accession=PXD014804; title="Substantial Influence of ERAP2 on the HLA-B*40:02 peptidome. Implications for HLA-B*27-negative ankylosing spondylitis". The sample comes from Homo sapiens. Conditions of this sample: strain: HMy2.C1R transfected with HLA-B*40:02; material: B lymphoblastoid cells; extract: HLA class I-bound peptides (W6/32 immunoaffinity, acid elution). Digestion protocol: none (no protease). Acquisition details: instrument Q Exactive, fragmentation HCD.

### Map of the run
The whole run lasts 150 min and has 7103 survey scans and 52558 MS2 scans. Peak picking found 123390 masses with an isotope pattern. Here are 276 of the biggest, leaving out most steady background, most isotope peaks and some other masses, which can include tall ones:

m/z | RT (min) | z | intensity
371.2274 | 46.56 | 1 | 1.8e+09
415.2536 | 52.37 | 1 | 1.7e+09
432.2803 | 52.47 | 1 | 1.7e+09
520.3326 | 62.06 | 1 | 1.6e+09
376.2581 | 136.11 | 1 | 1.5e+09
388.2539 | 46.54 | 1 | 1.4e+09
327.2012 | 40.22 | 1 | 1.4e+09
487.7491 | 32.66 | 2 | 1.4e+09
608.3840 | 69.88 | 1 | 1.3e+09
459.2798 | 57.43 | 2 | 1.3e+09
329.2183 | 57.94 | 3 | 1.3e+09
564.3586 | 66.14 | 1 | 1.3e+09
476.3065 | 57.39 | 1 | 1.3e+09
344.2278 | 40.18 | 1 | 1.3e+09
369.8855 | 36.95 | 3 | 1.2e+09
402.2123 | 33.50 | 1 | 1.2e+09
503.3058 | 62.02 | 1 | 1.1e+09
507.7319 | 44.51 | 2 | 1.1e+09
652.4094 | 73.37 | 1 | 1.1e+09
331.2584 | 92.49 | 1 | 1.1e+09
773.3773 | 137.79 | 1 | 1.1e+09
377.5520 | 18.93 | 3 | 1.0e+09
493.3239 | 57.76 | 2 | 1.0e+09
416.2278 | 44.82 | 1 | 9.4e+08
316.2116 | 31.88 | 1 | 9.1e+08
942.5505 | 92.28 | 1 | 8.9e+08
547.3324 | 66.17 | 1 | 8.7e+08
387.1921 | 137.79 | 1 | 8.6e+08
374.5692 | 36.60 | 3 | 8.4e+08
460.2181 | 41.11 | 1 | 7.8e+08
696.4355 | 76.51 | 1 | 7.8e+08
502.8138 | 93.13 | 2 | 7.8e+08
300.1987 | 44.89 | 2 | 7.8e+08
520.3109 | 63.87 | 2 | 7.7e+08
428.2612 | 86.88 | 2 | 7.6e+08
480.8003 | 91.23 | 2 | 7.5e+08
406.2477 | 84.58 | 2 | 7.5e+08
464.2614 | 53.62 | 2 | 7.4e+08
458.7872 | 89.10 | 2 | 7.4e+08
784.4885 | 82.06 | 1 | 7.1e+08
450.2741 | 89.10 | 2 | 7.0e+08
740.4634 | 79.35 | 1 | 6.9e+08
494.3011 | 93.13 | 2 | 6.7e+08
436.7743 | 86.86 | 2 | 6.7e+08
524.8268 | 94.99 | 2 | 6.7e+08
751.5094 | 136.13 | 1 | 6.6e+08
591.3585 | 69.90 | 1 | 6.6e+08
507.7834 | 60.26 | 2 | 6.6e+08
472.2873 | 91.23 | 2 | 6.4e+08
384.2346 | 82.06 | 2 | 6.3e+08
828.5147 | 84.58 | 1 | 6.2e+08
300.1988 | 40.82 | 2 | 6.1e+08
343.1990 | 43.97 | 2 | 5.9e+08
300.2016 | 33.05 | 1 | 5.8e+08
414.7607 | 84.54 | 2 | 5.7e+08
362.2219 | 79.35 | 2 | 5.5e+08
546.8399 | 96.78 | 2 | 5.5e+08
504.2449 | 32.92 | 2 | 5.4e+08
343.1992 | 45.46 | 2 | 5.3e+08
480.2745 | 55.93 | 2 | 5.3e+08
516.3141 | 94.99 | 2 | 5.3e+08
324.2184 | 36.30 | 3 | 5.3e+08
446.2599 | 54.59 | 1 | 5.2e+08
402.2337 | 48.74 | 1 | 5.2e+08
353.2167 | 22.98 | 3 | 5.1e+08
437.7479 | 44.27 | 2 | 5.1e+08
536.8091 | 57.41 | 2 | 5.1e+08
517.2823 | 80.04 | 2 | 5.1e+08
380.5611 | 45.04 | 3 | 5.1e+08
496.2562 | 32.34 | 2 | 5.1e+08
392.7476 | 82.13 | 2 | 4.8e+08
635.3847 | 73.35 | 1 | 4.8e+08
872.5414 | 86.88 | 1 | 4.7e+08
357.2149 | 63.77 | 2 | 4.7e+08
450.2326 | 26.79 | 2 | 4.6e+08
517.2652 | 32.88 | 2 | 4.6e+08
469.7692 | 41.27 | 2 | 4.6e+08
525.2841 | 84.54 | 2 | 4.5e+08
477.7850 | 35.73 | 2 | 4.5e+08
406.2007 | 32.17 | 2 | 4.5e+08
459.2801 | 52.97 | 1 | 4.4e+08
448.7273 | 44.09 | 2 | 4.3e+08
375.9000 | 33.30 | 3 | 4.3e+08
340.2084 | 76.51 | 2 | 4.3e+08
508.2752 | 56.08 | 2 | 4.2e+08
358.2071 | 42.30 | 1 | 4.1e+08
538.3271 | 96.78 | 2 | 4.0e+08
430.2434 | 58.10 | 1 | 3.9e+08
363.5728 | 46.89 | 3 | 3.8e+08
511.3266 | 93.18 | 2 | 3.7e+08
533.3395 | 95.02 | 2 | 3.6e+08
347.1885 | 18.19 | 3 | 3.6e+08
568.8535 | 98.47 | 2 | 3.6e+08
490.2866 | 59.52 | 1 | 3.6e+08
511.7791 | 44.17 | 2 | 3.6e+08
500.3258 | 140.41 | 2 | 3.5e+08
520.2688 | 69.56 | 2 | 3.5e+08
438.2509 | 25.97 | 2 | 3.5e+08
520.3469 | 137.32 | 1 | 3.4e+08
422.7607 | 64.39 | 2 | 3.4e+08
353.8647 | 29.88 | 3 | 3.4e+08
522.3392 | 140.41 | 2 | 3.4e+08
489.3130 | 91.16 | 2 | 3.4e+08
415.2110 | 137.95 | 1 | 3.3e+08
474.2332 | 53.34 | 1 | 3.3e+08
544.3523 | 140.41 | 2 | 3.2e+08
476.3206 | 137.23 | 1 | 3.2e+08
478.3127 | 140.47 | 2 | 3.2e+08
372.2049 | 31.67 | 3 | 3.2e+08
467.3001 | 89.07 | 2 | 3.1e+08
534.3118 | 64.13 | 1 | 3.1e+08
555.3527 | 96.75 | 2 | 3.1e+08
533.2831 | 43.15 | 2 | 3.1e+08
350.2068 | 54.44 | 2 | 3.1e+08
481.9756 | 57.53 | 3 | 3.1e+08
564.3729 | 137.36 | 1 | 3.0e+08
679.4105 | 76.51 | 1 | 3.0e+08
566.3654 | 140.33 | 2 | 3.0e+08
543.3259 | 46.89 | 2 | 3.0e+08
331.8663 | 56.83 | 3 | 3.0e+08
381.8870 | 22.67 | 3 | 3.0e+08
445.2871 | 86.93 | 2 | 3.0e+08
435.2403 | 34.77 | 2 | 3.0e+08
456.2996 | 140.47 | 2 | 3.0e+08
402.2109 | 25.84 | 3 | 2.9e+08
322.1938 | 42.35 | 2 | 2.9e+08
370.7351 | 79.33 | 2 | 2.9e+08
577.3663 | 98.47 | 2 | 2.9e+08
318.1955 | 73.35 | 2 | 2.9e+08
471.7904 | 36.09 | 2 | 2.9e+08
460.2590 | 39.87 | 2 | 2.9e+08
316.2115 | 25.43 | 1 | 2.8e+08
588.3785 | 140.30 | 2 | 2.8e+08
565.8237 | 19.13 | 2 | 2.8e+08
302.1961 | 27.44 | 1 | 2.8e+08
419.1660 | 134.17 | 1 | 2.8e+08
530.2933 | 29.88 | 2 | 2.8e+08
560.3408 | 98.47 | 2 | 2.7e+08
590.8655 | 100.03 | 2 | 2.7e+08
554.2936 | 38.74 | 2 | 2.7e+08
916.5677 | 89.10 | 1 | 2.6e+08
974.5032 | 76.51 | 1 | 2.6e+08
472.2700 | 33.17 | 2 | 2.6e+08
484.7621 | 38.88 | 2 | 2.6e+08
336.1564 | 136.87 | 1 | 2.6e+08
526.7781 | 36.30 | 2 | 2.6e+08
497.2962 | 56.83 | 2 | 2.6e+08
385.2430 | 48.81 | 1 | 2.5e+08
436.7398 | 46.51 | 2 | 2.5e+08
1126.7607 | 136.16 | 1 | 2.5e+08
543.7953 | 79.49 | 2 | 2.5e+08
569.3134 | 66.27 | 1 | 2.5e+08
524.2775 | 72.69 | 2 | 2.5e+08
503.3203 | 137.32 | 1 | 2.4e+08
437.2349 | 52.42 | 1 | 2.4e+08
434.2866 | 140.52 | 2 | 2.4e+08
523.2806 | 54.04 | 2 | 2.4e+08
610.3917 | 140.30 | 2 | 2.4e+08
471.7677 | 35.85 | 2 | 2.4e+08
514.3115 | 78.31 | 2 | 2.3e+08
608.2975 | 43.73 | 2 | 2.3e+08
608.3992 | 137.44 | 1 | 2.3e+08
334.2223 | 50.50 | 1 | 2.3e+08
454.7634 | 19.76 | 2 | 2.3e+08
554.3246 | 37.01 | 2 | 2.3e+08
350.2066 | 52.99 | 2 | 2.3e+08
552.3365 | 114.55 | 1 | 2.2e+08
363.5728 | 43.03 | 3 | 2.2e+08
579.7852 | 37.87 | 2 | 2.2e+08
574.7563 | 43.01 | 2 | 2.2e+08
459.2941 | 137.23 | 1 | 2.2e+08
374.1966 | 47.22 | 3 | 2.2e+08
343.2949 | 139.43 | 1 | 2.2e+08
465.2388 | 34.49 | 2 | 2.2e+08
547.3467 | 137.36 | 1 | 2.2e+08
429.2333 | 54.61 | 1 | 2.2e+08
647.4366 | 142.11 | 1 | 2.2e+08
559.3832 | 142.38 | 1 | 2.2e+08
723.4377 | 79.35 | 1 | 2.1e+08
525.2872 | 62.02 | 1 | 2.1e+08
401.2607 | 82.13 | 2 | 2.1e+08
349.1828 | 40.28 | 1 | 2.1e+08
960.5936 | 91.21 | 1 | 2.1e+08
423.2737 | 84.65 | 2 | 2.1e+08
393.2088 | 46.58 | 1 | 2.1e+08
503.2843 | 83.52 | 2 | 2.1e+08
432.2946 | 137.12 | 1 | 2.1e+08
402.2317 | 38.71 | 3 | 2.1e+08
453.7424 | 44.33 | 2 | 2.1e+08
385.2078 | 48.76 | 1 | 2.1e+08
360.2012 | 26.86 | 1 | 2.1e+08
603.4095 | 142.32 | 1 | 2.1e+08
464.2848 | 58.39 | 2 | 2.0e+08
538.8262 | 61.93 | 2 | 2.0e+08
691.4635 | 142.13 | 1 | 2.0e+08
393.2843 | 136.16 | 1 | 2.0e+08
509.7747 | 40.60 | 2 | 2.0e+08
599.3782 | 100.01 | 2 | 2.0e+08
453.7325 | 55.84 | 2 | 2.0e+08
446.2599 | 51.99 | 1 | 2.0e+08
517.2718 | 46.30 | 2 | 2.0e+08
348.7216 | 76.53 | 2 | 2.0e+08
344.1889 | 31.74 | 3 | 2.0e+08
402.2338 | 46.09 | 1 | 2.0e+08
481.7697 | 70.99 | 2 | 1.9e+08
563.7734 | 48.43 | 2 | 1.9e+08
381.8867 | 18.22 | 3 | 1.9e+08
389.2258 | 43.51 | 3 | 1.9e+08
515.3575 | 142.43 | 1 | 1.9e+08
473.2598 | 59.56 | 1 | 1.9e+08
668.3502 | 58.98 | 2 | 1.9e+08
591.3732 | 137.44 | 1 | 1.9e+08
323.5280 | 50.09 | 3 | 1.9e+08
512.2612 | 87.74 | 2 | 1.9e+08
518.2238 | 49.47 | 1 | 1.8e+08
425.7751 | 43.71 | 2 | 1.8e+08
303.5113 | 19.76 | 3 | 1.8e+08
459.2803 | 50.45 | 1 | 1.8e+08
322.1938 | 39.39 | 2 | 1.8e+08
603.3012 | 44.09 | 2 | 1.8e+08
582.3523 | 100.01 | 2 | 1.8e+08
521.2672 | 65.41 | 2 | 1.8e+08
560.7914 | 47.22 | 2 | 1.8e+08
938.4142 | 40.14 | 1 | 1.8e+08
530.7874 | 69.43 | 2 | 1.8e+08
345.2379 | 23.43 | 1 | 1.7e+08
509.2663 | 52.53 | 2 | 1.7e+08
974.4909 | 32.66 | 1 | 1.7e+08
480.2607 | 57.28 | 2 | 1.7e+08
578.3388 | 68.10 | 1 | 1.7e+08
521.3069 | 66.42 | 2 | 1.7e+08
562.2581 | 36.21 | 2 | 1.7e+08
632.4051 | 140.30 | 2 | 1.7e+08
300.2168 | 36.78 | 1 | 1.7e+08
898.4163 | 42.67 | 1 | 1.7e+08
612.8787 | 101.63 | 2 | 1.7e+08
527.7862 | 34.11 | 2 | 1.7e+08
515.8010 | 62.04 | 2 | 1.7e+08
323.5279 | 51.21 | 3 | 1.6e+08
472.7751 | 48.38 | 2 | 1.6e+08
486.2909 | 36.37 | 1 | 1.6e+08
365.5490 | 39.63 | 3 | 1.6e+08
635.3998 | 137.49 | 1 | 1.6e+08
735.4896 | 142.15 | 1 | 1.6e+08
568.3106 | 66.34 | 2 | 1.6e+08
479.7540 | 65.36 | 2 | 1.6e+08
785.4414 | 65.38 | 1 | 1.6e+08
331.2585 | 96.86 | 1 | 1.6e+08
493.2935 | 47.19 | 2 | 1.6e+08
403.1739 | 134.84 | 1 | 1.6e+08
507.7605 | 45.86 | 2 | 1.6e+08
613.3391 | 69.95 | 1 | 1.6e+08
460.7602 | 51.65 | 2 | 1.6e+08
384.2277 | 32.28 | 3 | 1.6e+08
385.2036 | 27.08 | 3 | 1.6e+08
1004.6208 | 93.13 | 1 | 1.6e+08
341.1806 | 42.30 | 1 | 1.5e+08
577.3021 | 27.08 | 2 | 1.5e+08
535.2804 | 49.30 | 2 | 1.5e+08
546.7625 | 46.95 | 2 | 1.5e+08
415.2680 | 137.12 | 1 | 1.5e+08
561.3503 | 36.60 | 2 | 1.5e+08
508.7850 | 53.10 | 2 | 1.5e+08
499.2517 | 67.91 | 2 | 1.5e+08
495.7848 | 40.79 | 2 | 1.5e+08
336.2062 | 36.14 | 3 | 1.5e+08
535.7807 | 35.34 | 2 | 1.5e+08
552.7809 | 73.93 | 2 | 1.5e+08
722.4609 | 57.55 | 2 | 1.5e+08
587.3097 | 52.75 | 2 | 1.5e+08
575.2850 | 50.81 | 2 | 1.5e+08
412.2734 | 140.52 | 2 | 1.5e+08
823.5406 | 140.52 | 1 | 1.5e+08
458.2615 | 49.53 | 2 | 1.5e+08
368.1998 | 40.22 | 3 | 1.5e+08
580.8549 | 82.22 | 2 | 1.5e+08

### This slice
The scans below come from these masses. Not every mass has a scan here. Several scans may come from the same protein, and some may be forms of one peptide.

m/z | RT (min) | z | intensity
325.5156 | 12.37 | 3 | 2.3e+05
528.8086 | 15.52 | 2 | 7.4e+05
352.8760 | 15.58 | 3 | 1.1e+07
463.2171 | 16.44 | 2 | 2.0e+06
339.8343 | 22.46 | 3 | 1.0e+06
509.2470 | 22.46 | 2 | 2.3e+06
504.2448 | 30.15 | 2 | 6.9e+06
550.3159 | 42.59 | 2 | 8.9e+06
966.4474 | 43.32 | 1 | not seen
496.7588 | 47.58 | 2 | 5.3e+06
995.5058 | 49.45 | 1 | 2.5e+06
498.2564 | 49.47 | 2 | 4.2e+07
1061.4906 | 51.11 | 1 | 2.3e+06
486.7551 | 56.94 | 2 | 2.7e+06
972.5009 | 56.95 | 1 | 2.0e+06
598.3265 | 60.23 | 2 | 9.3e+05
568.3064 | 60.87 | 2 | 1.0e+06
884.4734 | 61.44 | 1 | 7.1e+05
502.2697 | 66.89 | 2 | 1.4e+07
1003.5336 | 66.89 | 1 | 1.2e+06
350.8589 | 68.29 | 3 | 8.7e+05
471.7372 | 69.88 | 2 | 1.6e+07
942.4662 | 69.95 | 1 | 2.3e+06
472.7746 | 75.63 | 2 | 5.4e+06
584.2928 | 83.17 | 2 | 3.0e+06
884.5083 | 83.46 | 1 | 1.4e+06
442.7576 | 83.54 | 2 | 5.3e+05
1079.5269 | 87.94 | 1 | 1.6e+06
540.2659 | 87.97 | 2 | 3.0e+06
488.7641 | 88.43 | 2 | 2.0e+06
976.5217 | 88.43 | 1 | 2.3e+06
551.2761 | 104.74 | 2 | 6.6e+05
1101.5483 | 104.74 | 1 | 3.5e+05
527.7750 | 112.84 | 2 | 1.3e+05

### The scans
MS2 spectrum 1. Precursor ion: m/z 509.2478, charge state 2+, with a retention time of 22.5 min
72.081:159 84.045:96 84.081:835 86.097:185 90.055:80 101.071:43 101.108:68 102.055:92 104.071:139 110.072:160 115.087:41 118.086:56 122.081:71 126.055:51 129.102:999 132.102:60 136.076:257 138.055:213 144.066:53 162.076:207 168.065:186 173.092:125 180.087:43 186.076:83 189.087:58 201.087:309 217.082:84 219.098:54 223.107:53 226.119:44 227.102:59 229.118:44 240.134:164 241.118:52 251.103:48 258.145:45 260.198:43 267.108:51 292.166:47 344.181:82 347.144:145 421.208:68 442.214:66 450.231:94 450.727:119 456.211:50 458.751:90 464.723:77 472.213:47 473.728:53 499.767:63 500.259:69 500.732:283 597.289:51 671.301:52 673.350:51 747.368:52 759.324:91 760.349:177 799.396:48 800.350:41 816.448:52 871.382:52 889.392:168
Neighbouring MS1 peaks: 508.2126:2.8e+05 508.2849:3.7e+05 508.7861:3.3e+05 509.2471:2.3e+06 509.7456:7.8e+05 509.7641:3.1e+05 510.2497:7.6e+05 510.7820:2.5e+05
Ion assignments: 90.055 [y1+ +A], 219.098 [y2+ +E], 597.289 [y5+ +KSY], 760.349 [y6+ +Y], 889.392 [y7+ +E], 258.145 [b2+ +KE], 421.208 [b3+ +Y], 799.396 [b6+ +KSY], 464.723 [b7++ +E], 201.087 [y2-H2O+], 871.382 [y7-H2O+], 240.134 [b2-H2O+], 241.118 [b2-NH3+], 456.211 [b7-NH3++], 101.108 [a1+], 500.732 [precursor-NH3++], 84.045 [E-H2O immonium], 84.081 [K-NH3 immonium], 102.055 [E immonium], 136.076 [Y immonium]
Proposed sequence: KEYKSYEA (0.99)
From: Ribosomal L1 domain-containing protein 1 (RSL1D1, O76021)

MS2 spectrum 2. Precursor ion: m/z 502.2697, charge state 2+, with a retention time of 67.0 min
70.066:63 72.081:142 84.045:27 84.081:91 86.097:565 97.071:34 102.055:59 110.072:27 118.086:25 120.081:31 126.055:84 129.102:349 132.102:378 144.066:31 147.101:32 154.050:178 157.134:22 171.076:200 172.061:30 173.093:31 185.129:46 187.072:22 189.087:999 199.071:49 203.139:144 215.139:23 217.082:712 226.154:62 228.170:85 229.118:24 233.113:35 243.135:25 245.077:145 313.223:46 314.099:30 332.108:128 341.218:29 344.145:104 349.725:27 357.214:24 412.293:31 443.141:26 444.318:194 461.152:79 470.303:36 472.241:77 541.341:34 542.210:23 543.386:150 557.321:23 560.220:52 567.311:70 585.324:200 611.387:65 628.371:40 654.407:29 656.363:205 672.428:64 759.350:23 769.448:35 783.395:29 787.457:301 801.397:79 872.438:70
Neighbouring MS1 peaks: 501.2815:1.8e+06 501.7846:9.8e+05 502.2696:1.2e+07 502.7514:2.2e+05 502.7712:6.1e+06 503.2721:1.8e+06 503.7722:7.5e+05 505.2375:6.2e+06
Ion assignments: 132.102 [y1+ +L], 203.139 [y2+ +A], 444.318 [y4+ +KL], 543.386 [y5+ +V], 672.428 [y6+ +E], 787.457 [y7+ +D], 217.082 [b2+ +SE], 332.108 [b3+ +D], 461.152 [b4+ +E], 560.220 [b5+ +V], 801.397 [b7+ +KL], 872.438 [b8+ +A], 185.129 [y2-H2O+], 769.448 [y7-H2O+], 199.071 [b2-H2O+], 314.099 [b3-H2O+], 443.141 [b4-H2O+], 542.210 [b5-H2O+], 783.395 [b7-H2O+], 189.087 [a2+], 228.170 [internal VK], 229.118 [internal EV], 245.077 [internal ED], 313.223 [internal KLA], 344.145 [internal DEV], 357.214 [internal EVK], 412.293 [internal VKLA], 472.241 [internal DEVK], 72.081 [V immonium], 84.045 [E-H2O immonium], 84.081 [K-NH3 immonium], 86.097 [L/I immonium], 102.055 [E immonium]
Proposed sequence: SEDEVKLAL (0.99)
From: Heterogeneous nuclear ribonucleoprotein H (HNRNPH1, P31943)

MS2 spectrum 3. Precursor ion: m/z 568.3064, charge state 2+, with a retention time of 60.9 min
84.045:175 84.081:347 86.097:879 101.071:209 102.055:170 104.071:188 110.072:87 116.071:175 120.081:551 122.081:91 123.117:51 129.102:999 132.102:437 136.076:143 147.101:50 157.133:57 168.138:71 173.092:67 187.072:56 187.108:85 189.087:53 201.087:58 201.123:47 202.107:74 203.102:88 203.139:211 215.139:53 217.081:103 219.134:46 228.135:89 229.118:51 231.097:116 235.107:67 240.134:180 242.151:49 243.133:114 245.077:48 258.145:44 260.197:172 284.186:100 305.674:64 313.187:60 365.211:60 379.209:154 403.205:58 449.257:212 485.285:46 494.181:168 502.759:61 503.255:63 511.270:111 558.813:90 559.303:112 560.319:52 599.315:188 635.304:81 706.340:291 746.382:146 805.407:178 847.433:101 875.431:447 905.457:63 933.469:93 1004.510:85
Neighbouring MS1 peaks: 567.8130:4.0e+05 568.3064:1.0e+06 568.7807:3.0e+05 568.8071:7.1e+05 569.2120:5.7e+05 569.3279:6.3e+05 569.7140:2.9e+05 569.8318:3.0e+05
Ion assignments: 132.102 [y1+ +I], 203.139 [y2+ +A], 258.145 [b2+ +KE], 635.304 [b5+ +YDV], 706.340 [b6+ +A], 805.407 [b7+ +V], 403.205 [b7++], 933.469 [b8+ +Q], 1004.510 [b9+ +A], 502.759 [b9++], 313.187 [y3-H2O+], 240.134 [b2-H2O+], 559.303 [precursor-H2O++], 84.045 [E-H2O immonium], 84.081 [K-NH3 immonium], 86.097 [L/I immonium], 101.071 [Q immonium], 102.055 [E immonium], 136.076 [Y immonium]
Proposed sequence: KEYDVAVQAI (0.99)
From: Cohesin subunit SA-2 (STAG2, Q8N3U4)

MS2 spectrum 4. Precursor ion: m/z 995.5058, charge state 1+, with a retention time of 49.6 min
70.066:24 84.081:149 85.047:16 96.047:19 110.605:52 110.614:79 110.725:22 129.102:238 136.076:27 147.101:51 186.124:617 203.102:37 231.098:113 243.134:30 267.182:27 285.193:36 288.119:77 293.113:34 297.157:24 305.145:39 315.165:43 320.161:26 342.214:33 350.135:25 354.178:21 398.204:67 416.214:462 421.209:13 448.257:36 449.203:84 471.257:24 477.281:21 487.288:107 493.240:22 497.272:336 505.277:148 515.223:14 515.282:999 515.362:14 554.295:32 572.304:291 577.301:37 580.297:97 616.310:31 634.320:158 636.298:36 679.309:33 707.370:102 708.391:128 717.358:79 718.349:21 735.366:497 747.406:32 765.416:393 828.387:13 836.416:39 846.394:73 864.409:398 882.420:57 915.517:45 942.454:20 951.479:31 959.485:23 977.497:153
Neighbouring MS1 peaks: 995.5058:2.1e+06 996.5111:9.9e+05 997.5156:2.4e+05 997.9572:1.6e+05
Ion assignments: 580.297 [y5+], 708.391 [y6+ +K], 765.416 [y7+ +G], 231.098 [b2+ +TE], 288.119 [b3+ +G], 416.214 [b4+ +K], 515.282 [b5+ +V], 572.304 [b6+ +G], 735.366 [b7+ +Y], 864.409 [b8+ +E], 243.134 [y2-H2O+], 747.406 [y7-H2O+], 398.204 [b4-H2O+], 497.272 [b5-H2O+], 554.295 [b6-H2O+], 717.358 [b7-H2O+], 846.394 [b8-H2O+], 203.102 [a2+], 487.288 [a5+], 707.370 [a7+], 836.416 [a8+], 977.497 [precursor-H2O+], 186.124 [internal GK], 285.193 [internal GKV], 293.113 [internal YE], 297.157 [internal EGK-H2O], 315.165 [internal EGK], 320.161 [internal VGY], 342.214 [internal GKVG], 350.135 [internal GYE], 448.257 [internal KVGY], 449.203 [internal VGYE], 84.081 [K-NH3 immonium], 136.076 [Y immonium]
Proposed sequence: TEGKVGYEL (0.99)
From: U4/U6 small nuclear ribonucleoprotein Prp31 (PRPF31, Q8WWY3)

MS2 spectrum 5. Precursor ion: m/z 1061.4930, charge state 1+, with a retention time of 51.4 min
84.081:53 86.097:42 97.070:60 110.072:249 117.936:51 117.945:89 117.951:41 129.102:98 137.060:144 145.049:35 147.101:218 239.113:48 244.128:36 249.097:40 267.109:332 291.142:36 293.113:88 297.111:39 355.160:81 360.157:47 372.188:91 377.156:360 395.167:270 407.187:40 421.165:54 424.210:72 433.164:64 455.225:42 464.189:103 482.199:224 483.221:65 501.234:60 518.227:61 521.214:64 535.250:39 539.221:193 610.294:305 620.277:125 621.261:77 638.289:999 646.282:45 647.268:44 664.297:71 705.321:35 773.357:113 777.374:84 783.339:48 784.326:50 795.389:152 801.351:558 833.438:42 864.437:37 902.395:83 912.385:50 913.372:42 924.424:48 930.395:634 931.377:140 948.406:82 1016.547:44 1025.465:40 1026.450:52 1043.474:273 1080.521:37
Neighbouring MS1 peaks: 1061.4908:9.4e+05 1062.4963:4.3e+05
Ion assignments: 424.210 [y3+ +YEL], 795.389 [y7+], 924.424 [y8+ +E], 267.109 [b2+ +HE], 395.167 [b3+ +Q], 482.199 [b4+ +S], 539.221 [b5+ +G], 638.289 [b6+ +V], 801.351 [b7+ +Y], 930.395 [b8+ +E], 777.374 [y7-H2O+], 464.189 [b4-H2O+], 521.214 [b5-H2O+], 620.277 [b6-H2O+], 621.261 [b6-NH3+], 783.339 [b7-H2O+], 784.326 [b7-NH3+], 912.385 [b8-H2O+], 913.372 [b8-NH3+], 239.113 [a2+], 610.294 [a6+], 773.357 [a7+], 902.395 [a8+], 1043.474 [precursor-H2O+], 244.128 [internal SGV], 293.113 [internal YE], 372.188 [internal QSGV], 86.097 [L/I immonium], 110.072 [H immonium]
Proposed sequence: HEQSGVYEL (0.99)
From: Angiopoietin-related protein 6 (ANGPTL6, Q8NI99)

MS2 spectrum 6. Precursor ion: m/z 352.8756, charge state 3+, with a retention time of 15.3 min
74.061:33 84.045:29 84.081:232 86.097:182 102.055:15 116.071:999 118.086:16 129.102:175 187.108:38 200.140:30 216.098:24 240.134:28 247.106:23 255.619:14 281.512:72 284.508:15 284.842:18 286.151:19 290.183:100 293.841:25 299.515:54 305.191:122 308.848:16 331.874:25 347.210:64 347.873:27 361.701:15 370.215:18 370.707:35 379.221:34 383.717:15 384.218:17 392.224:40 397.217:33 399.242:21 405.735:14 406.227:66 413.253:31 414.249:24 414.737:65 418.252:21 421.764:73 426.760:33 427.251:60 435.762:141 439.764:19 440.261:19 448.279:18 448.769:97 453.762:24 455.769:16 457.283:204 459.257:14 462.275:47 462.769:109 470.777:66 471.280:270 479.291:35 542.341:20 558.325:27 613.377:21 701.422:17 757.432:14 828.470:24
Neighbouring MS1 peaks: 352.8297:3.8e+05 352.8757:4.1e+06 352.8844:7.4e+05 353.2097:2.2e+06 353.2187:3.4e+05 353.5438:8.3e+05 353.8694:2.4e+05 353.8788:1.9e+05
Ion assignments: 116.071 [y1+ +P], 187.108 [y2+ +A], 286.151 [b2+ +RE], 414.249 [b3+ +K], 542.341 [b4+ +K], 757.432 [b6+ +TN], 379.221 [b6++], 435.762 [b7++ +L], 471.280 [b8++ +A], 397.217 [b3-NH3+], 370.215 [b6-H2O++], 370.707 [b6-NH3++], 426.760 [b7-H2O++], 427.251 [b7-NH3++], 462.275 [b8-H2O++], 462.769 [b8-NH3++], 216.098 [internal TN], 74.061 [T immonium], 84.045 [E-H2O immonium], 84.081 [K-NH3 immonium], 86.097 [L/I immonium], 102.055 [E immonium]
Proposed sequence: REKKTNLAP (0.90)
From: Replication termination factor 2 (RTF2, Q9BY42)

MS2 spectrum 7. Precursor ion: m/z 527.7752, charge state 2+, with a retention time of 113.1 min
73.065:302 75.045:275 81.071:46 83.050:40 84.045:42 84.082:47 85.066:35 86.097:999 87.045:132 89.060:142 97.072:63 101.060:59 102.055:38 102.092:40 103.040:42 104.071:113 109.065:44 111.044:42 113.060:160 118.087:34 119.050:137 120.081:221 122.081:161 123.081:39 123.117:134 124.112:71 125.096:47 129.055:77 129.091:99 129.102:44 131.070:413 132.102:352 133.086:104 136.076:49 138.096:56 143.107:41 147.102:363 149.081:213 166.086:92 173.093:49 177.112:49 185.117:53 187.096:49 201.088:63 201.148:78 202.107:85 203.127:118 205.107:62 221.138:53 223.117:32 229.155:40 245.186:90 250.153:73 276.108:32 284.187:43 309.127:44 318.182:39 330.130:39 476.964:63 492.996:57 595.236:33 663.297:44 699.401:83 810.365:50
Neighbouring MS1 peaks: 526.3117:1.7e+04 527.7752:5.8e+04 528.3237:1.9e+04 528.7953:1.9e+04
Ion assignments: 132.102 [y1+ +L], 245.186 [y2+ +I], 201.088 [b2+ +AE], 330.130 [b3+ +E], 663.297 [b6+ +YLG], 810.365 [b7+ +F], 173.093 [a2+], 318.182 [internal LGF], 84.045 [E-H2O immonium], 86.097 [L/I immonium], 102.055 [E immonium], 120.081 [F immonium], 136.076 [Y immonium]
Proposed sequence: AEEYLGFIL (0.95)
From: Ubiquitin carboxyl-terminal hydrolase 10 (USP10, Q14694)

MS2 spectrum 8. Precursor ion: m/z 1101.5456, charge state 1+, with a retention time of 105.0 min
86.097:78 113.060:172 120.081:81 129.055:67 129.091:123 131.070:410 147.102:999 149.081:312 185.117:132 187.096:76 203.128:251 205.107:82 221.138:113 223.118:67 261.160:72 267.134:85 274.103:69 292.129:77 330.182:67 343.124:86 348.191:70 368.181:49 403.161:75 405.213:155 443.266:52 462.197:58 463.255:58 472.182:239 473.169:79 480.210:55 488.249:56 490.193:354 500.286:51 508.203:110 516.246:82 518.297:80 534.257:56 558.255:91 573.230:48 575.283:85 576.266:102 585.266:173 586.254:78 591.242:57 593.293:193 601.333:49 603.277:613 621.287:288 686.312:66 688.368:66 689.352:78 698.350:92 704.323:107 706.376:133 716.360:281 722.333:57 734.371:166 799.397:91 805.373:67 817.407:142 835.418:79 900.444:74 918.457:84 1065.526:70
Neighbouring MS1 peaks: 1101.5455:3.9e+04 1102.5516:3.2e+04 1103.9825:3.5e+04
Ion assignments: 267.134 [y2+ +TF], 368.181 [y3+ +T], 274.103 [b3+ +SEG], 508.203 [b5+ +SF], 621.287 [b6+ +L], 734.371 [b7+ +L], 835.418 [b8+ +T], 463.255 [y4-H2O+], 490.193 [b5-H2O+], 603.277 [b6-H2O+], 716.360 [b7-H2O+], 817.407 [b8-H2O+], 918.457 [b9-H2O+], 480.210 [a5+], 593.293 [a6+], 706.376 [a7+], 292.129 [internal GSF], 330.182 [internal SFL-H2O], 348.191 [internal SFL], 405.213 [internal GSFL], 86.097 [L/I immonium], 120.081 [F immonium]
Proposed sequence: SEGSFLLTTF (0.99)
From: Non-POU domain-containing octamer-binding protein (NONO, Q15233)

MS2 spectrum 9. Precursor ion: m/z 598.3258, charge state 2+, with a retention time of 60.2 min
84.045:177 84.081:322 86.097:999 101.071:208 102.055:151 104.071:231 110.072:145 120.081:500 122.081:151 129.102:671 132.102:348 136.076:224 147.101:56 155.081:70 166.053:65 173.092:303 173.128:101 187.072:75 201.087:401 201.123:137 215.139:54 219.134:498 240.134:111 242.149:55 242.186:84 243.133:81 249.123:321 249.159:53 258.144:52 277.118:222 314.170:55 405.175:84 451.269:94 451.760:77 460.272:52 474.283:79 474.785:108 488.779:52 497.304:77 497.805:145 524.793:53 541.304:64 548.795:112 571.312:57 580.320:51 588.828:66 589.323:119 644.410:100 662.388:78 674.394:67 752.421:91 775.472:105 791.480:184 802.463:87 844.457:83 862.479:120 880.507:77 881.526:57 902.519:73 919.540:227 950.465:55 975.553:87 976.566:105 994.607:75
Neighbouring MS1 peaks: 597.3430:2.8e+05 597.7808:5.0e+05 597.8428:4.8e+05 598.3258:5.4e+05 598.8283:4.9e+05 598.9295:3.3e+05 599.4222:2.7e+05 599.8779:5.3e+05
Ion assignments: 644.410 [y5+], 791.480 [y6+ +F], 919.540 [y7+ +Q], 460.272 [y7++], 524.793 [y8++ +E], 277.118 [b2+ +FE], 405.175 [b3+ +Q], 950.465 [b7+], 902.519 [y7-NH3+], 451.269 [y7-H2O++], 451.760 [y7-NH3++], 249.123 [a2+], 589.323 [precursor-H2O++], 84.045 [E-H2O immonium], 84.081 [K-NH3 immonium], 86.097 [L/I immonium], 101.071 [Q immonium], 102.055 [E immonium], 120.081 [F immonium]
Proposed sequence: FEQFLREKV (0.99)
From: Ribosomal protein eL22-like (RPL22L1, Q6P5R6)
Probable co-eluting peptide: AELKEKYISL/2 at m/z 597.34, with 132.102 [y1+], 201.087 [b2+], 219.134 [y2+], 314.170 [b3+], 571.312 [b5+], 752.421 [y6+], 975.553 [b8+]

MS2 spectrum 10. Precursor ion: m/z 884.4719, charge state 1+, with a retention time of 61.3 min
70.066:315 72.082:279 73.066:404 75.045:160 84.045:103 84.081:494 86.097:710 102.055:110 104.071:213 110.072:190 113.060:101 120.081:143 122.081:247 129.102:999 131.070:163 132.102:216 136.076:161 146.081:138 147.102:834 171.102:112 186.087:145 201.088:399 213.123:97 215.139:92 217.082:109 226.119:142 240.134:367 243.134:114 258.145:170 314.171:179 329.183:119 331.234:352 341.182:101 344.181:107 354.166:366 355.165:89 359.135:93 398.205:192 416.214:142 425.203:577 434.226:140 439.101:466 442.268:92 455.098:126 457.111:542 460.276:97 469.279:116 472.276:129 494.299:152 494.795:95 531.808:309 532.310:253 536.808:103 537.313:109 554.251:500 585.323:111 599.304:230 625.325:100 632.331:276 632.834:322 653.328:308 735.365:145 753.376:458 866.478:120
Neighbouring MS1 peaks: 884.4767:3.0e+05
Ion assignments: 132.102 [y1+ +L], 331.234 [y3+ +KA], 460.276 [y4+ +E], 354.166 [b3+ +(-17.03)-QEI], 425.203 [b4+ +A], 554.251 [b5+ +E], 753.376 [b7+ +KA], 442.268 [y4-H2O+], 735.365 [b7-H2O+], 84.045 [a1+], 314.171 [internal EIA], 329.183 [internal AEK], 84.081 [K-NH3 immonium], 86.097 [L/I immonium], 102.055 [E immonium]
Proposed sequence: (-17.03)-QEIAEKAL (0.50); else (-17.03)-QELAEKAL (0.50)
The sequence fits with Ile and with Leu.
From: Heterogeneous nuclear ribonucleoprotein H (HNRNPH1, P31943) (or a close relative)

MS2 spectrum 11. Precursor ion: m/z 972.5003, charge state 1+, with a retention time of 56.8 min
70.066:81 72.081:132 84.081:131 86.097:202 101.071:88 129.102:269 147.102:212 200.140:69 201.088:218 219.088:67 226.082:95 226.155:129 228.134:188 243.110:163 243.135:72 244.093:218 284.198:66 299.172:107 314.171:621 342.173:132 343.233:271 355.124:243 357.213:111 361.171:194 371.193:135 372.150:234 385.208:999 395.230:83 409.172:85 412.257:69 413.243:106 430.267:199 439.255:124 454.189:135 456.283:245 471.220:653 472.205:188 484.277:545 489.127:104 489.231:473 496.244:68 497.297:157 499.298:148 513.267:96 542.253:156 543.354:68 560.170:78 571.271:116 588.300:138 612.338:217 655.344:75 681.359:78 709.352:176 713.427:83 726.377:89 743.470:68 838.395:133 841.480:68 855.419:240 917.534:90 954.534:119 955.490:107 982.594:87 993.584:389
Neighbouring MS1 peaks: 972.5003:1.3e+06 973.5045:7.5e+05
Ion assignments: 361.171 [y3+ +NEV], 489.231 [y4+ +Q], 588.300 [y5+ +V], 201.088 [b2+ +AE], 314.171 [b3+ +L], 385.208 [b4+ +A], 484.277 [b5+ +V], 612.338 [b6+ +Q], 726.377 [b7+ +N], 855.419 [b8+ +E], 471.220 [y4-H2O+], 472.205 [y4-NH3+], 571.271 [y5-NH3+], 709.352 [b7-NH3+], 838.395 [b8-NH3+], 357.213 [a4+], 456.283 [a5+], 200.140 [internal VQ-CO], 226.082 [internal NE-H2O], 228.134 [internal VQ], 243.110 [internal QN], 243.135 [internal EL], 244.093 [internal NE], 284.198 [internal LAV], 299.172 [internal AVQ], 372.150 [internal QNE], 412.257 [internal LAVQ], 72.081 [V immonium], 86.097 [L/I immonium], 101.071 [Q immonium]
Proposed sequence: AELAVQNEV (0.99)
From: DnaJ homolog subfamily C member 17 (DNAJC17, Q9NVM6)
Probable co-eluting peptide: VESIISPKV/1 at m/z 971.58, with 343.233 [y3+], 430.267 [y4+], 543.354 [y5+], 743.470 [y7+]

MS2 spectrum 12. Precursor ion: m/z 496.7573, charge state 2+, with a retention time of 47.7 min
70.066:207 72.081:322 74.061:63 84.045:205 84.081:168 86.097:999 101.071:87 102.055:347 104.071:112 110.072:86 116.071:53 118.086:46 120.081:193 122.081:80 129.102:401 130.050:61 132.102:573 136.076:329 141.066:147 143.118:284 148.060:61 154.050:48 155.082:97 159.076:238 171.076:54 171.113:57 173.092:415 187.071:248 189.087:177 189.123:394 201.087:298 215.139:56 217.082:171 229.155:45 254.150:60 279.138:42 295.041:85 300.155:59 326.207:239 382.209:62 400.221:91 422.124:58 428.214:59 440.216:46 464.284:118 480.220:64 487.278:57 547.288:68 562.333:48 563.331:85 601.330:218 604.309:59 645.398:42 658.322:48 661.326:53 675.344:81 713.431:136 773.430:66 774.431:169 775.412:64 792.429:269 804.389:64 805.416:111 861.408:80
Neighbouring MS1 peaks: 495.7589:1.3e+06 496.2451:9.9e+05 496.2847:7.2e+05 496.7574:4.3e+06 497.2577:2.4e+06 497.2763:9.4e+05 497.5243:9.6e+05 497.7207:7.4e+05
Ion assignments: 132.102 [y1+ +I], 189.123 [y2+ +G], 792.429 [y7+], 201.087 [b2+ +AE], 400.221 [b4+ +KA], 547.288 [b5+ +F], 675.344 [b6+ +Q], 804.389 [b7+ +E], 861.408 [b8+ +G], 171.113 [y2-H2O+], 300.155 [y3-H2O+], 428.214 [y4-H2O+], 382.209 [b4-H2O+], 658.322 [b6-NH3+], 173.092 [a2+], 84.045 [E-H2O immonium], 84.081 [K-NH3 immonium], 86.097 [L/I immonium], 101.071 [Q immonium], 102.055 [E immonium], 120.081 [F immonium]
Proposed sequence: AEKAFQEGI (0.99)
From: Tyrosine-protein kinase BAZ1B (BAZ1B, Q9UIG0)

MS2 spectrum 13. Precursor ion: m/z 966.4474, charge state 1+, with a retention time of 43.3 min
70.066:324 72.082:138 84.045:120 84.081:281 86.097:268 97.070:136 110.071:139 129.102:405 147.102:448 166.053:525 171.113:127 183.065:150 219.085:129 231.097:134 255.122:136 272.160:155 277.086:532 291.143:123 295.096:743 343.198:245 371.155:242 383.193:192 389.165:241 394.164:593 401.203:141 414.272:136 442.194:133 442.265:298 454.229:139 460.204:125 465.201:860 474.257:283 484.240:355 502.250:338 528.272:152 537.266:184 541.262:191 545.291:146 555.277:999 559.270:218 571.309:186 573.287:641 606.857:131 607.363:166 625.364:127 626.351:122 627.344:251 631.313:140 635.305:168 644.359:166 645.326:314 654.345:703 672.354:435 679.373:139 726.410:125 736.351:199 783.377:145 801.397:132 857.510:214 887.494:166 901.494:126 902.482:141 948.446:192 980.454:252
Ion assignments: 166.053 [y1+ +M(+15.99)], 295.096 [y2+ +E], 394.164 [y3+ +V], 465.201 [y4+ +A], 635.305 [y6+ +GI], 736.351 [y7+ +T], 231.097 [b2+ +TE], 389.165 [b4+ +TG], 502.250 [b5+ +I], 573.287 [b6+ +A], 672.354 [b7+ +V], 801.397 [b8+ +E], 277.086 [y2-H2O+], 401.203 [y4-CH4SO+], 571.309 [y6-CH4SO+], 371.155 [b4-H2O+], 484.240 [b5-H2O+], 555.277 [b6-H2O+], 654.345 [b7-H2O+], 474.257 [a5+], 545.291 [a6+], 644.359 [a7+], 171.113 [internal GI], 272.160 [internal TGI], 343.198 [internal TGIA], 72.082 [V immonium], 84.045 [E-H2O immonium], 86.097 [L/I immonium]
Proposed sequence: TETGIAVEM(+15.99) (0.50); else TETGLAVEM(+15.99) (0.50)
The sequence fits with Ile and with Leu.
From: Regulating synaptic membrane exocytosis protein 3 (RIMS3, Q9UJD0) (or a close relative)

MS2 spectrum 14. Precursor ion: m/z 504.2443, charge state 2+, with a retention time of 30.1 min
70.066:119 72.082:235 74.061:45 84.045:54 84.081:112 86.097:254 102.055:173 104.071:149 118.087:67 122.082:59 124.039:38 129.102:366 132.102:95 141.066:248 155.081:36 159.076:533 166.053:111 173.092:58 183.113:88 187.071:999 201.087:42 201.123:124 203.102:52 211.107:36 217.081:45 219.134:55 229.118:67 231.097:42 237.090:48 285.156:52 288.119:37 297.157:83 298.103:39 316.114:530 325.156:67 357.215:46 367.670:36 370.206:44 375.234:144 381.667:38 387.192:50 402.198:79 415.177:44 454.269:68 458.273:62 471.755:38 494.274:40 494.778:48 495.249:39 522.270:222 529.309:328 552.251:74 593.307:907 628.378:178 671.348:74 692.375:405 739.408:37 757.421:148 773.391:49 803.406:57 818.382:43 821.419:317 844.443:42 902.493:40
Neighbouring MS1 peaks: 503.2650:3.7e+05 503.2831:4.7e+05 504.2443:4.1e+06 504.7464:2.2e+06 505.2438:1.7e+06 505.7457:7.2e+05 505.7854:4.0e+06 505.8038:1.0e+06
Ion assignments: 118.087 [y1+ +V], 219.134 [y2+ +T], 375.234 [y3+ +R], 522.270 [y4+ +M(+15.99)], 593.307 [y5+ +A], 297.157 [y5++], 692.375 [y6+ +V], 821.419 [y7+ +E], 187.071 [b2+ +GE], 316.114 [b3+ +E], 201.123 [y2-H2O+], 458.273 [y4-CH4SO+], 529.309 [y5-CH4SO+], 628.378 [y6-CH4SO+], 757.421 [y7-CH4SO+], 803.406 [y7-H2O+], 298.103 [b3-H2O+], 159.076 [a2+], 288.119 [a3+], 211.107 [internal EV-H2O], 229.118 [internal EV], 72.082 [V immonium], 74.061 [T immonium], 84.045 [E-H2O immonium], 102.055 [E immonium]
Proposed sequence: GEEVAM(+15.99)RTV (0.99)
From: Lamin-B2 (LMNB2, Q03252)

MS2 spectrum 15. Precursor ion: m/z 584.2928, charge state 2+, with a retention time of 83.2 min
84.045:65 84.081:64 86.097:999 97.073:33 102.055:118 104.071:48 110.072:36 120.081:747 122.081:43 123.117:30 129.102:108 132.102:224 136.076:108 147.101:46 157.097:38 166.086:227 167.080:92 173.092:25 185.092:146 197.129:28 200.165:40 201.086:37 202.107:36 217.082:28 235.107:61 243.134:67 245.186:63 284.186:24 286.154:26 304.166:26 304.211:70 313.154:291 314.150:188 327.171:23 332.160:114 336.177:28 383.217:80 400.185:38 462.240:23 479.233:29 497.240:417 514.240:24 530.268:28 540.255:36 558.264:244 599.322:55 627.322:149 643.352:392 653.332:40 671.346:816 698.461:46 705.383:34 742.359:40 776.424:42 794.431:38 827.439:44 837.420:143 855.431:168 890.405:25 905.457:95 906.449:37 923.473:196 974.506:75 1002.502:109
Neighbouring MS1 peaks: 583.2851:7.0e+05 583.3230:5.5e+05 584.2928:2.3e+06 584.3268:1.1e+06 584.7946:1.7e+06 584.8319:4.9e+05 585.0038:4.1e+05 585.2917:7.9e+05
Ion assignments: 166.086 [y1+ +F], 313.154 [y2+ +F], 400.185 [y3+ +S], 497.240 [y4+ +P], 286.154 [b2+ +RE], 558.264 [b5+ +GNT], 671.346 [b6+ +I], 336.177 [b6++], 855.431 [b8+ +PS], 1002.502 [b9+ +F], 479.233 [y4-H2O+], 540.255 [b5-H2O+], 653.332 [b6-H2O+], 327.171 [b6-H2O++], 837.420 [b8-H2O+], 530.268 [a5+], 643.352 [a6+], 827.439 [a8+], 974.506 [a9+], 157.097 [internal PS-CO], 167.080 [internal PS-H2O], 185.092 [internal PS], 235.107 [internal SF], 314.150 [internal PSF-H2O], 332.160 [internal PSF], 84.045 [E-H2O immonium], 86.097 [L/I immonium], 102.055 [E immonium], 120.081 [F immonium]
Proposed sequence: REGNTIPSFF (0.99)
From: Testis-specific Y-encoded-like protein 4 (TSPYL4, Q9UJ04)

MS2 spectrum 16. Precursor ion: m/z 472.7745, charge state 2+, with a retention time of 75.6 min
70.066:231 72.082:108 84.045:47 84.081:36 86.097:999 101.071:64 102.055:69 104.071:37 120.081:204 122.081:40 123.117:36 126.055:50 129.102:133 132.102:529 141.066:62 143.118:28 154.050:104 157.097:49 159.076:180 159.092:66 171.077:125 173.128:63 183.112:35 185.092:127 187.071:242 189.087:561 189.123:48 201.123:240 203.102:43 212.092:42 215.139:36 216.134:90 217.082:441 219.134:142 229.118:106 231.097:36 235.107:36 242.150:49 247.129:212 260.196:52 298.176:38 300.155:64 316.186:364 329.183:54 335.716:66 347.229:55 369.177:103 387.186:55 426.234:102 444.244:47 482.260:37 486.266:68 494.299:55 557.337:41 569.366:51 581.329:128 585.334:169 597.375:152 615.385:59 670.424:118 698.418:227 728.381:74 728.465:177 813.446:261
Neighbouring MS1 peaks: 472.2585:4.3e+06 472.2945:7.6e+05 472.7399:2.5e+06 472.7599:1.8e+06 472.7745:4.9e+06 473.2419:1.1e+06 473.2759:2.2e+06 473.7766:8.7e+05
Ion assignments: 132.102 [y1+ +L], 247.129 [y2+ +D], 615.385 [y5+ +RVI], 728.465 [y6+ +L], 217.082 [b2+ +TD], 486.266 [b4+ +LR], 585.334 [b5+ +V], 698.418 [b6+ +I], 813.446 [b7+ +D], 229.118 [y2-H2O+], 597.375 [y5-H2O+], 189.087 [a2+], 557.337 [a5+], 670.424 [a6+], 72.082 [V immonium], 86.097 [L/I immonium]
Proposed sequence: TDLRVIDL (0.70); else SELRVLDI (0.15); else something unlisted (0.15)
The evidence is split between these peptides.
From: SAFB-like transcription modulator (SLTM, Q9NWH9), if the peptide is right

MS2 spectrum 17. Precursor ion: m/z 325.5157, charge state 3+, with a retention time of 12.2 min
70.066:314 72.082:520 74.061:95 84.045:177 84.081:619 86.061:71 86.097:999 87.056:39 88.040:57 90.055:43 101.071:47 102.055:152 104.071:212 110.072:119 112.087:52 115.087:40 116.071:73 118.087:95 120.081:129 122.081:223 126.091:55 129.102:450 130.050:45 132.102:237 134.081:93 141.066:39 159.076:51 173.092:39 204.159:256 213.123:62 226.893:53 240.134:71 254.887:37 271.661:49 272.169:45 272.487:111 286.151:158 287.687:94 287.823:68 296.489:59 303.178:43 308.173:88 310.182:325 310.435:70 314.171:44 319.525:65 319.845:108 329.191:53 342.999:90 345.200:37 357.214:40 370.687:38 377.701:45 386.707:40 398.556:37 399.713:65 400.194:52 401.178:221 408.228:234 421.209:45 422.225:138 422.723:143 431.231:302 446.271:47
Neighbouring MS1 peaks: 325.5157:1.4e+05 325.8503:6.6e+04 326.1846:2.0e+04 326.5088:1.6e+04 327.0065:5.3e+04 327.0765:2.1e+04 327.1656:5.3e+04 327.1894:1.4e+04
Ion assignments: 132.102 [y1+ +L], 446.271 [y4+ +RSA], 287.687 [y5++ +K], 345.200 [y6++ +D], 286.151 [b2+ +RE], 401.178 [b3+ +D], 386.707 [b6++ +KRS], 422.225 [b7++ +A], 377.701 [b6-H2O++], 319.845 [precursor-NH3+++], 84.045 [E-H2O immonium], 84.081 [K-NH3 immonium], 86.097 [L/I immonium], 88.040 [D immonium], 102.055 [E immonium], 112.087 [R-NH3 immonium], 422.723 [b7++ iso1]
Proposed sequence: REDKRSAL (0.90)
From: Tyrosine-protein kinase BAZ1B (BAZ1B, Q9UIG0)

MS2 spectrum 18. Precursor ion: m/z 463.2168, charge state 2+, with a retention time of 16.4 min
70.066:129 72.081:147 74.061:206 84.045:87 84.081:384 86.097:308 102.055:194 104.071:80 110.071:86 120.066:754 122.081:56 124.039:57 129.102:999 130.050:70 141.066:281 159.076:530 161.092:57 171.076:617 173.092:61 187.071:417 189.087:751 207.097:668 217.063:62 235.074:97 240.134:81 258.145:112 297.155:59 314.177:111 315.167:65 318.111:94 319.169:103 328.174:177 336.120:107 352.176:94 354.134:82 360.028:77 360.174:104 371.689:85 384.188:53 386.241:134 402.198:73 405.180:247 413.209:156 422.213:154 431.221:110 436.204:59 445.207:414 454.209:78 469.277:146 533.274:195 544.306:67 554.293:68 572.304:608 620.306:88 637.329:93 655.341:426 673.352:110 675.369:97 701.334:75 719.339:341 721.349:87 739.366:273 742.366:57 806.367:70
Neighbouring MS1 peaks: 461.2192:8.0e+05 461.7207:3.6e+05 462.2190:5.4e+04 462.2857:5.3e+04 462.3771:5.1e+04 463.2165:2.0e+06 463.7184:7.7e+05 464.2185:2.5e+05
Ion assignments: 120.066 [y1+ +T], 207.097 [y2+ +S], 354.134 [y3+ +M(+15.99)], 739.366 [y7+], 187.071 [b2+ +GE], 315.167 [b3+ +K], 402.198 [b4+ +S], 572.304 [b6+ +GL], 719.339 [b7+ +M(+15.99)], 360.174 [b7++], 806.367 [b8+ +S], 102.055 [y1-H2O+], 189.087 [y2-H2O+], 336.120 [y3-H2O+], 675.369 [y7-CH4SO+], 721.349 [y7-H2O+], 297.155 [b3-H2O+], 384.188 [b4-H2O+], 554.293 [b6-H2O+], 655.341 [b7-CH4SO+], 701.334 [b7-H2O+], 159.076 [a2+], 544.306 [a6+], 431.221 [precursor-CH4SO++], 454.209 [precursor-H2O++], 217.063 [internal M(+15.99)S-H2O], 235.074 [internal M(+15.99)S], 240.134 [internal EK-H2O], 258.145 [internal EK], 386.241 [internal KSGL], 405.180 [internal SGLM(+15.99)], 74.061 [T immonium], 84.045 [E-H2O immonium], 84.081 [K-NH3 immonium], 86.097 [L/I immonium]
Proposed sequence: GEKSGLM(+15.99)ST (0.99)
From: U4/U6 small nuclear ribonucleoprotein Prp31 (PRPF31, Q8WWY3)

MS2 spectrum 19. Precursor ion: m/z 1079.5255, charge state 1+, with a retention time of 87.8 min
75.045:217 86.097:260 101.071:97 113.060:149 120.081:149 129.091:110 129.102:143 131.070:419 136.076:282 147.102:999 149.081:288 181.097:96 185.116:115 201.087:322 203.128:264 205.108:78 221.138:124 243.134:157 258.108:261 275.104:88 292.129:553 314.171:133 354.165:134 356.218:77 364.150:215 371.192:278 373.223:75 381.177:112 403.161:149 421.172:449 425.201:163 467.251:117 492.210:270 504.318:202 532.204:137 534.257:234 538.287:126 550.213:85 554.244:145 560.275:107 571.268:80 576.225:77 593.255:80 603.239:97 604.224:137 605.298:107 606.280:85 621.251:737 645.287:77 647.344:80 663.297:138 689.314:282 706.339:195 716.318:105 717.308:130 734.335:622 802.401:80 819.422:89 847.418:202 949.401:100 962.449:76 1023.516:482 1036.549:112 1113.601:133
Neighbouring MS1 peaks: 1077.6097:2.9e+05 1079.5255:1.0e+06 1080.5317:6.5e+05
Ion assignments: 201.087 [b2+ +AE], 364.150 [b3+ +Y], 492.210 [b4+ +Q], 621.251 [b5+ +E], 734.335 [b6+ +L], 847.418 [b7+ +L], 962.449 [b8+ +D], 603.239 [b5-H2O+], 604.224 [b5-NH3+], 716.318 [b6-H2O+], 717.308 [b6-NH3+], 593.255 [a5+], 706.339 [a6+], 819.422 [a7+], 356.218 [internal ELL], 371.192 [internal QEL], 403.161 [internal EYQ-H2O], 421.172 [internal EYQ], 534.257 [internal YQEL], 550.213 [internal EYQE], 86.097 [L/I immonium], 101.071 [Q immonium], 136.076 [Y immonium]
Proposed sequence: AEYQELLDV (0.99)
From: Lamin-B2 (LMNB2, Q03252)

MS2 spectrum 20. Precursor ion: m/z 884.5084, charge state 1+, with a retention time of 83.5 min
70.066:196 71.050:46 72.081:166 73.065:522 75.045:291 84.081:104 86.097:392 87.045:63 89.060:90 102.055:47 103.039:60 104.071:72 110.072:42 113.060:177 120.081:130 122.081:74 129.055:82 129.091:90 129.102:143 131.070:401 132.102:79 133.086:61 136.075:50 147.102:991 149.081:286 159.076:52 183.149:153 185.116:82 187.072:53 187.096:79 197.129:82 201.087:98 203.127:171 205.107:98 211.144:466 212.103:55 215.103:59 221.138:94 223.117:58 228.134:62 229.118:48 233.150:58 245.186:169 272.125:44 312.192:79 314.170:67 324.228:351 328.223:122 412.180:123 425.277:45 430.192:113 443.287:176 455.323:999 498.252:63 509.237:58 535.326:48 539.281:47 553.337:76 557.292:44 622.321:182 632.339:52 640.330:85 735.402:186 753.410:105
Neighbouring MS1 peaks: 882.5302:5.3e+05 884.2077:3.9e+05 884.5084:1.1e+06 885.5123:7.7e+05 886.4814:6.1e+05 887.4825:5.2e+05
Ion assignments: 132.102 [y1+ +L], 245.186 [y2+ +L], 455.323 [y4+ +PI], 201.087 [b2+ +AE], 430.192 [b4+ +QT], 640.330 [b6+ +PI], 753.410 [b7+ +L], 412.180 [b4-H2O+], 509.237 [b5-H2O+], 622.321 [b6-H2O+], 735.402 [b7-H2O+], 312.192 [internal TPI], 324.228 [internal PIL], 425.277 [internal TPIL], 70.066 [P immonium], 86.097 [L/I immonium], 102.055 [E immonium]
Proposed sequence: AEQTPILL (0.95)
From: Leucine-rich PPR motif-containing protein, mitochondrial (LRPPRC, P42704)

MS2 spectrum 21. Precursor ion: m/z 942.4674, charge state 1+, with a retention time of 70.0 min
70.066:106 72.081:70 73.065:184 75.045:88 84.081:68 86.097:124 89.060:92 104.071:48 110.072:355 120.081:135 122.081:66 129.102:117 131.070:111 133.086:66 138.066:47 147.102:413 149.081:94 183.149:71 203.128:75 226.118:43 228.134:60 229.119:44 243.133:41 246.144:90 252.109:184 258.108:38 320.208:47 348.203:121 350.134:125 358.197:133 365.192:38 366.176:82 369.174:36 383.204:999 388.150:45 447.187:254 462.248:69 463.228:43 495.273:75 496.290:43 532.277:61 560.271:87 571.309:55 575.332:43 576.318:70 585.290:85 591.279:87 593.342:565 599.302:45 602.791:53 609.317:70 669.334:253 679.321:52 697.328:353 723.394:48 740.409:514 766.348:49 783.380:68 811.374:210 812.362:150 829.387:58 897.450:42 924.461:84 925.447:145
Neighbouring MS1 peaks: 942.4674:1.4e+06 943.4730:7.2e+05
Ion assignments: 246.144 [y2+ +NL], 383.204 [y3+ +H], 496.290 [y4+ +I], 593.342 [y5+ +P], 740.409 [y6+ +F], 350.134 [b3+ +SDF], 447.187 [b4+ +P], 560.271 [b5+ +I], 697.328 [b6+ +H], 811.374 [b7+ +N], 228.134 [y2-H2O+], 365.192 [y3-H2O+], 576.318 [y5-NH3+], 679.321 [b6-H2O+], 532.277 [a5+], 669.334 [a6+], 783.380 [a7+], 924.461 [precursor-H2O+], 925.447 [precursor-NH3+], 252.109 [internal HN], 348.203 [internal PIH], 462.248 [internal PIHN], 495.273 [internal FPIH], 70.066 [P immonium], 86.097 [L/I immonium], 110.072 [H immonium], 120.081 [F immonium]
Proposed sequence: SDFPIHNL (0.99)
From: Fumarylacetoacetase (FAH, P16930)

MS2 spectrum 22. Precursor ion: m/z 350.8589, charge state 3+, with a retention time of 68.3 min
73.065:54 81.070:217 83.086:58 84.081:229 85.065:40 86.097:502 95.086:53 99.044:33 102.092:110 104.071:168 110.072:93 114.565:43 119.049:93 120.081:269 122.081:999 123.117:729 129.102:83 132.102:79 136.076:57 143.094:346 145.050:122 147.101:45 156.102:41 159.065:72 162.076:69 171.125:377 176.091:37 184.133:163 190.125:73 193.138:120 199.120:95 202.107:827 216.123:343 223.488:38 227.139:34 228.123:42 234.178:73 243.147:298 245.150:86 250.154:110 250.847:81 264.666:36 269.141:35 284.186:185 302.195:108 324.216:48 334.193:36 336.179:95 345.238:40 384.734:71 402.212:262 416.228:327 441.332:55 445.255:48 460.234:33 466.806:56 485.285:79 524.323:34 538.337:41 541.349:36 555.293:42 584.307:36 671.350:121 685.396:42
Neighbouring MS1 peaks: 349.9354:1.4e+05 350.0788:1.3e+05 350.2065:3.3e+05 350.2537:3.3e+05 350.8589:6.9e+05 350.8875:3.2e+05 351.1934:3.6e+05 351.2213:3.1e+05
Ion assignments: 132.102 [y1+ +L], 671.350 [b5+], 336.179 [b5++], 460.234 [b7++ +FT], 84.081 [K-NH3 immonium], 86.097 [L/I immonium], 110.072 [H immonium], 120.081 [F immonium], 136.076 [Y immonium]
Proposed sequence: KEIYHFTL (0.50); else something unlisted (0.50)
From: COP9 signalosome complex subunit 4 (COPS4, Q9BT78), if the peptide is right

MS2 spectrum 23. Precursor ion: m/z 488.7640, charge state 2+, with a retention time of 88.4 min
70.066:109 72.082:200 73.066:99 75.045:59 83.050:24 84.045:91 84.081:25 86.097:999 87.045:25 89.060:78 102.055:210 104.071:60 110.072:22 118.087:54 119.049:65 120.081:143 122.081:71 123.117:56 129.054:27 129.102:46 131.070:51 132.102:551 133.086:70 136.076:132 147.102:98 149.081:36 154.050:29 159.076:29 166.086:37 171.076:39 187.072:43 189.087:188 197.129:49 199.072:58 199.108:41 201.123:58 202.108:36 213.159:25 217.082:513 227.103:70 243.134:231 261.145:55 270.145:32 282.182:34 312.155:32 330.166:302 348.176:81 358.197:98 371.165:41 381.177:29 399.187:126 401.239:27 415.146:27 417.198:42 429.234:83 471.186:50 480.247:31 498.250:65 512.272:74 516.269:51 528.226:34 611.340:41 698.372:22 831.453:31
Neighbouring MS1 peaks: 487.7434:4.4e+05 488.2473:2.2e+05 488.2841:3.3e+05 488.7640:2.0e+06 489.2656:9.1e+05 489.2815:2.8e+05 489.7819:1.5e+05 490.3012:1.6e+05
Ion assignments: 132.102 [y1+ +L], 261.145 [y2+ +E], 348.176 [y3+ +S], 217.082 [b2+ +SE], 330.166 [b3+ +L], 429.234 [b4+ +V], 516.269 [b5+ +S], 243.134 [y2-H2O+], 199.072 [b2-H2O+], 312.155 [b3-H2O+], 498.250 [b5-H2O+], 611.340 [b6-H2O+], 698.372 [b7-H2O+], 189.087 [a2+], 401.239 [a4+], 480.247 [precursor-NH3++], 201.123 [internal SI], 213.159 [internal LV], 417.198 [internal SISE], 72.082 [V immonium], 84.045 [E-H2O immonium], 86.097 [L/I immonium], 102.055 [E immonium]
Proposed sequence: SELVSISEL (0.99)
From: Eukaryotic translation initiation factor 4 gamma 2 (EIF4G2, P78344)

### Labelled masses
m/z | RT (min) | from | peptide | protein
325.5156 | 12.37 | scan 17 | REDKRSAL | BAZ1B
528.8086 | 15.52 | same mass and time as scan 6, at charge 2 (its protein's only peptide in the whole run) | REKKTNLAP | RTF2 (rests on one peptide)
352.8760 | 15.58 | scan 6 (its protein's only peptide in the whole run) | REKKTNLAP | RTF2 (rests on one peptide)
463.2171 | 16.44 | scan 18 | GEKSGLM(+15.99)ST | PRPF31
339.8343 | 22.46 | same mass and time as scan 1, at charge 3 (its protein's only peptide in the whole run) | KEYKSYEA | RSL1D1 (rests on one peptide)
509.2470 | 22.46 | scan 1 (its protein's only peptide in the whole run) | KEYKSYEA | RSL1D1 (rests on one peptide)
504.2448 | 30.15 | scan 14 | GEEVAM(+15.99)RTV | LMNB2
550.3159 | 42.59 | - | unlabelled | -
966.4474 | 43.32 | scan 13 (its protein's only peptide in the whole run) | TETGIAVEM(+15.99) (I or L uncertain) | RIMS3 (or a close relative) (rests on one peptide)
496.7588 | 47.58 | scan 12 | AEKAFQEGI | BAZ1B
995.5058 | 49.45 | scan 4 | TEGKVGYEL | PRPF31
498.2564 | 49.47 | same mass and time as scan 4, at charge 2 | TEGKVGYEL | PRPF31
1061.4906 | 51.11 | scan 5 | HEQSGVYEL | ANGPTL6
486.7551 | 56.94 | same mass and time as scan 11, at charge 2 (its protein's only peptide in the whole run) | AELAVQNEV | DNAJC17 (rests on one peptide)
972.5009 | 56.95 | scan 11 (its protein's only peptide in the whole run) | AELAVQNEV | DNAJC17 (rests on one peptide)
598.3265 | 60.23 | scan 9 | FEQFLREKV | RPL22L1
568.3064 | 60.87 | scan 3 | KEYDVAVQAI | STAG2
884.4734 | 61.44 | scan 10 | (-17.03)-QEIAEKAL (I or L uncertain) | HNRNPH1 (or a close relative)
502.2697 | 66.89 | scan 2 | SEDEVKLAL | HNRNPH1
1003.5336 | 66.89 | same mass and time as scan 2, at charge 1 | SEDEVKLAL | HNRNPH1
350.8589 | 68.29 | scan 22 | KEIYHFTL (uncertain) | COPS4, if the peptide is right
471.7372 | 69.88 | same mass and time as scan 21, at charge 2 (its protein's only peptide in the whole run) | SDFPIHNL | FAH (rests on one peptide)
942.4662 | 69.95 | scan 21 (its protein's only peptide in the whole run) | SDFPIHNL | FAH (rests on one peptide)
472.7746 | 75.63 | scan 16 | TDLRVIDL (uncertain) | SLTM, if the peptide is right
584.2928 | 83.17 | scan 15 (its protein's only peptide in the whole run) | REGNTIPSFF | TSPYL4 (rests on one peptide)
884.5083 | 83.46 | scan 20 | AEQTPILL | LRPPRC
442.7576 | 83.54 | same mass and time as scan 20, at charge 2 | AEQTPILL | LRPPRC
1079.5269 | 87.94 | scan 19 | AEYQELLDV | LMNB2
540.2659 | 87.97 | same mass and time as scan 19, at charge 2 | AEYQELLDV | LMNB2
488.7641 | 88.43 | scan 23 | SELVSISEL | EIF4G2
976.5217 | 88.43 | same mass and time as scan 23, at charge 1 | SELVSISEL | EIF4G2
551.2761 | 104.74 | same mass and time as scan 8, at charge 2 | SEGSFLLTTF | NONO
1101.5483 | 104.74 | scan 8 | SEGSFLLTTF | NONO
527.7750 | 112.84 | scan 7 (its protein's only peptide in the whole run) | AEEYLGFIL | USP10 (rests on one peptide)

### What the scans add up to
- Scans 2 and 10: 2 peptides of Heterogeneous nuclear ribonucleoprotein H (HNRNPH1, P31943). These scans cover residues 63-71 and 162-169 of its 449 residues. 1 of the peptides could also come from a close relative.
- Scans 4 and 18: 2 peptides of U4/U6 small nuclear ribonucleoprotein Prp31 (PRPF31, Q8WWY3). These scans cover residues 312-320 and 491-499 of its 499 residues.
- Scans 12 and 17: 2 peptides of Tyrosine-protein kinase BAZ1B (BAZ1B, Q9UIG0). These scans cover residues 488-495 and 883-891 of its 1483 residues.
- Scans 14 and 19: 2 peptides of Lamin-B2 (LMNB2, Q03252). These scans cover residues 372-380 and 569-577 of its 620 residues.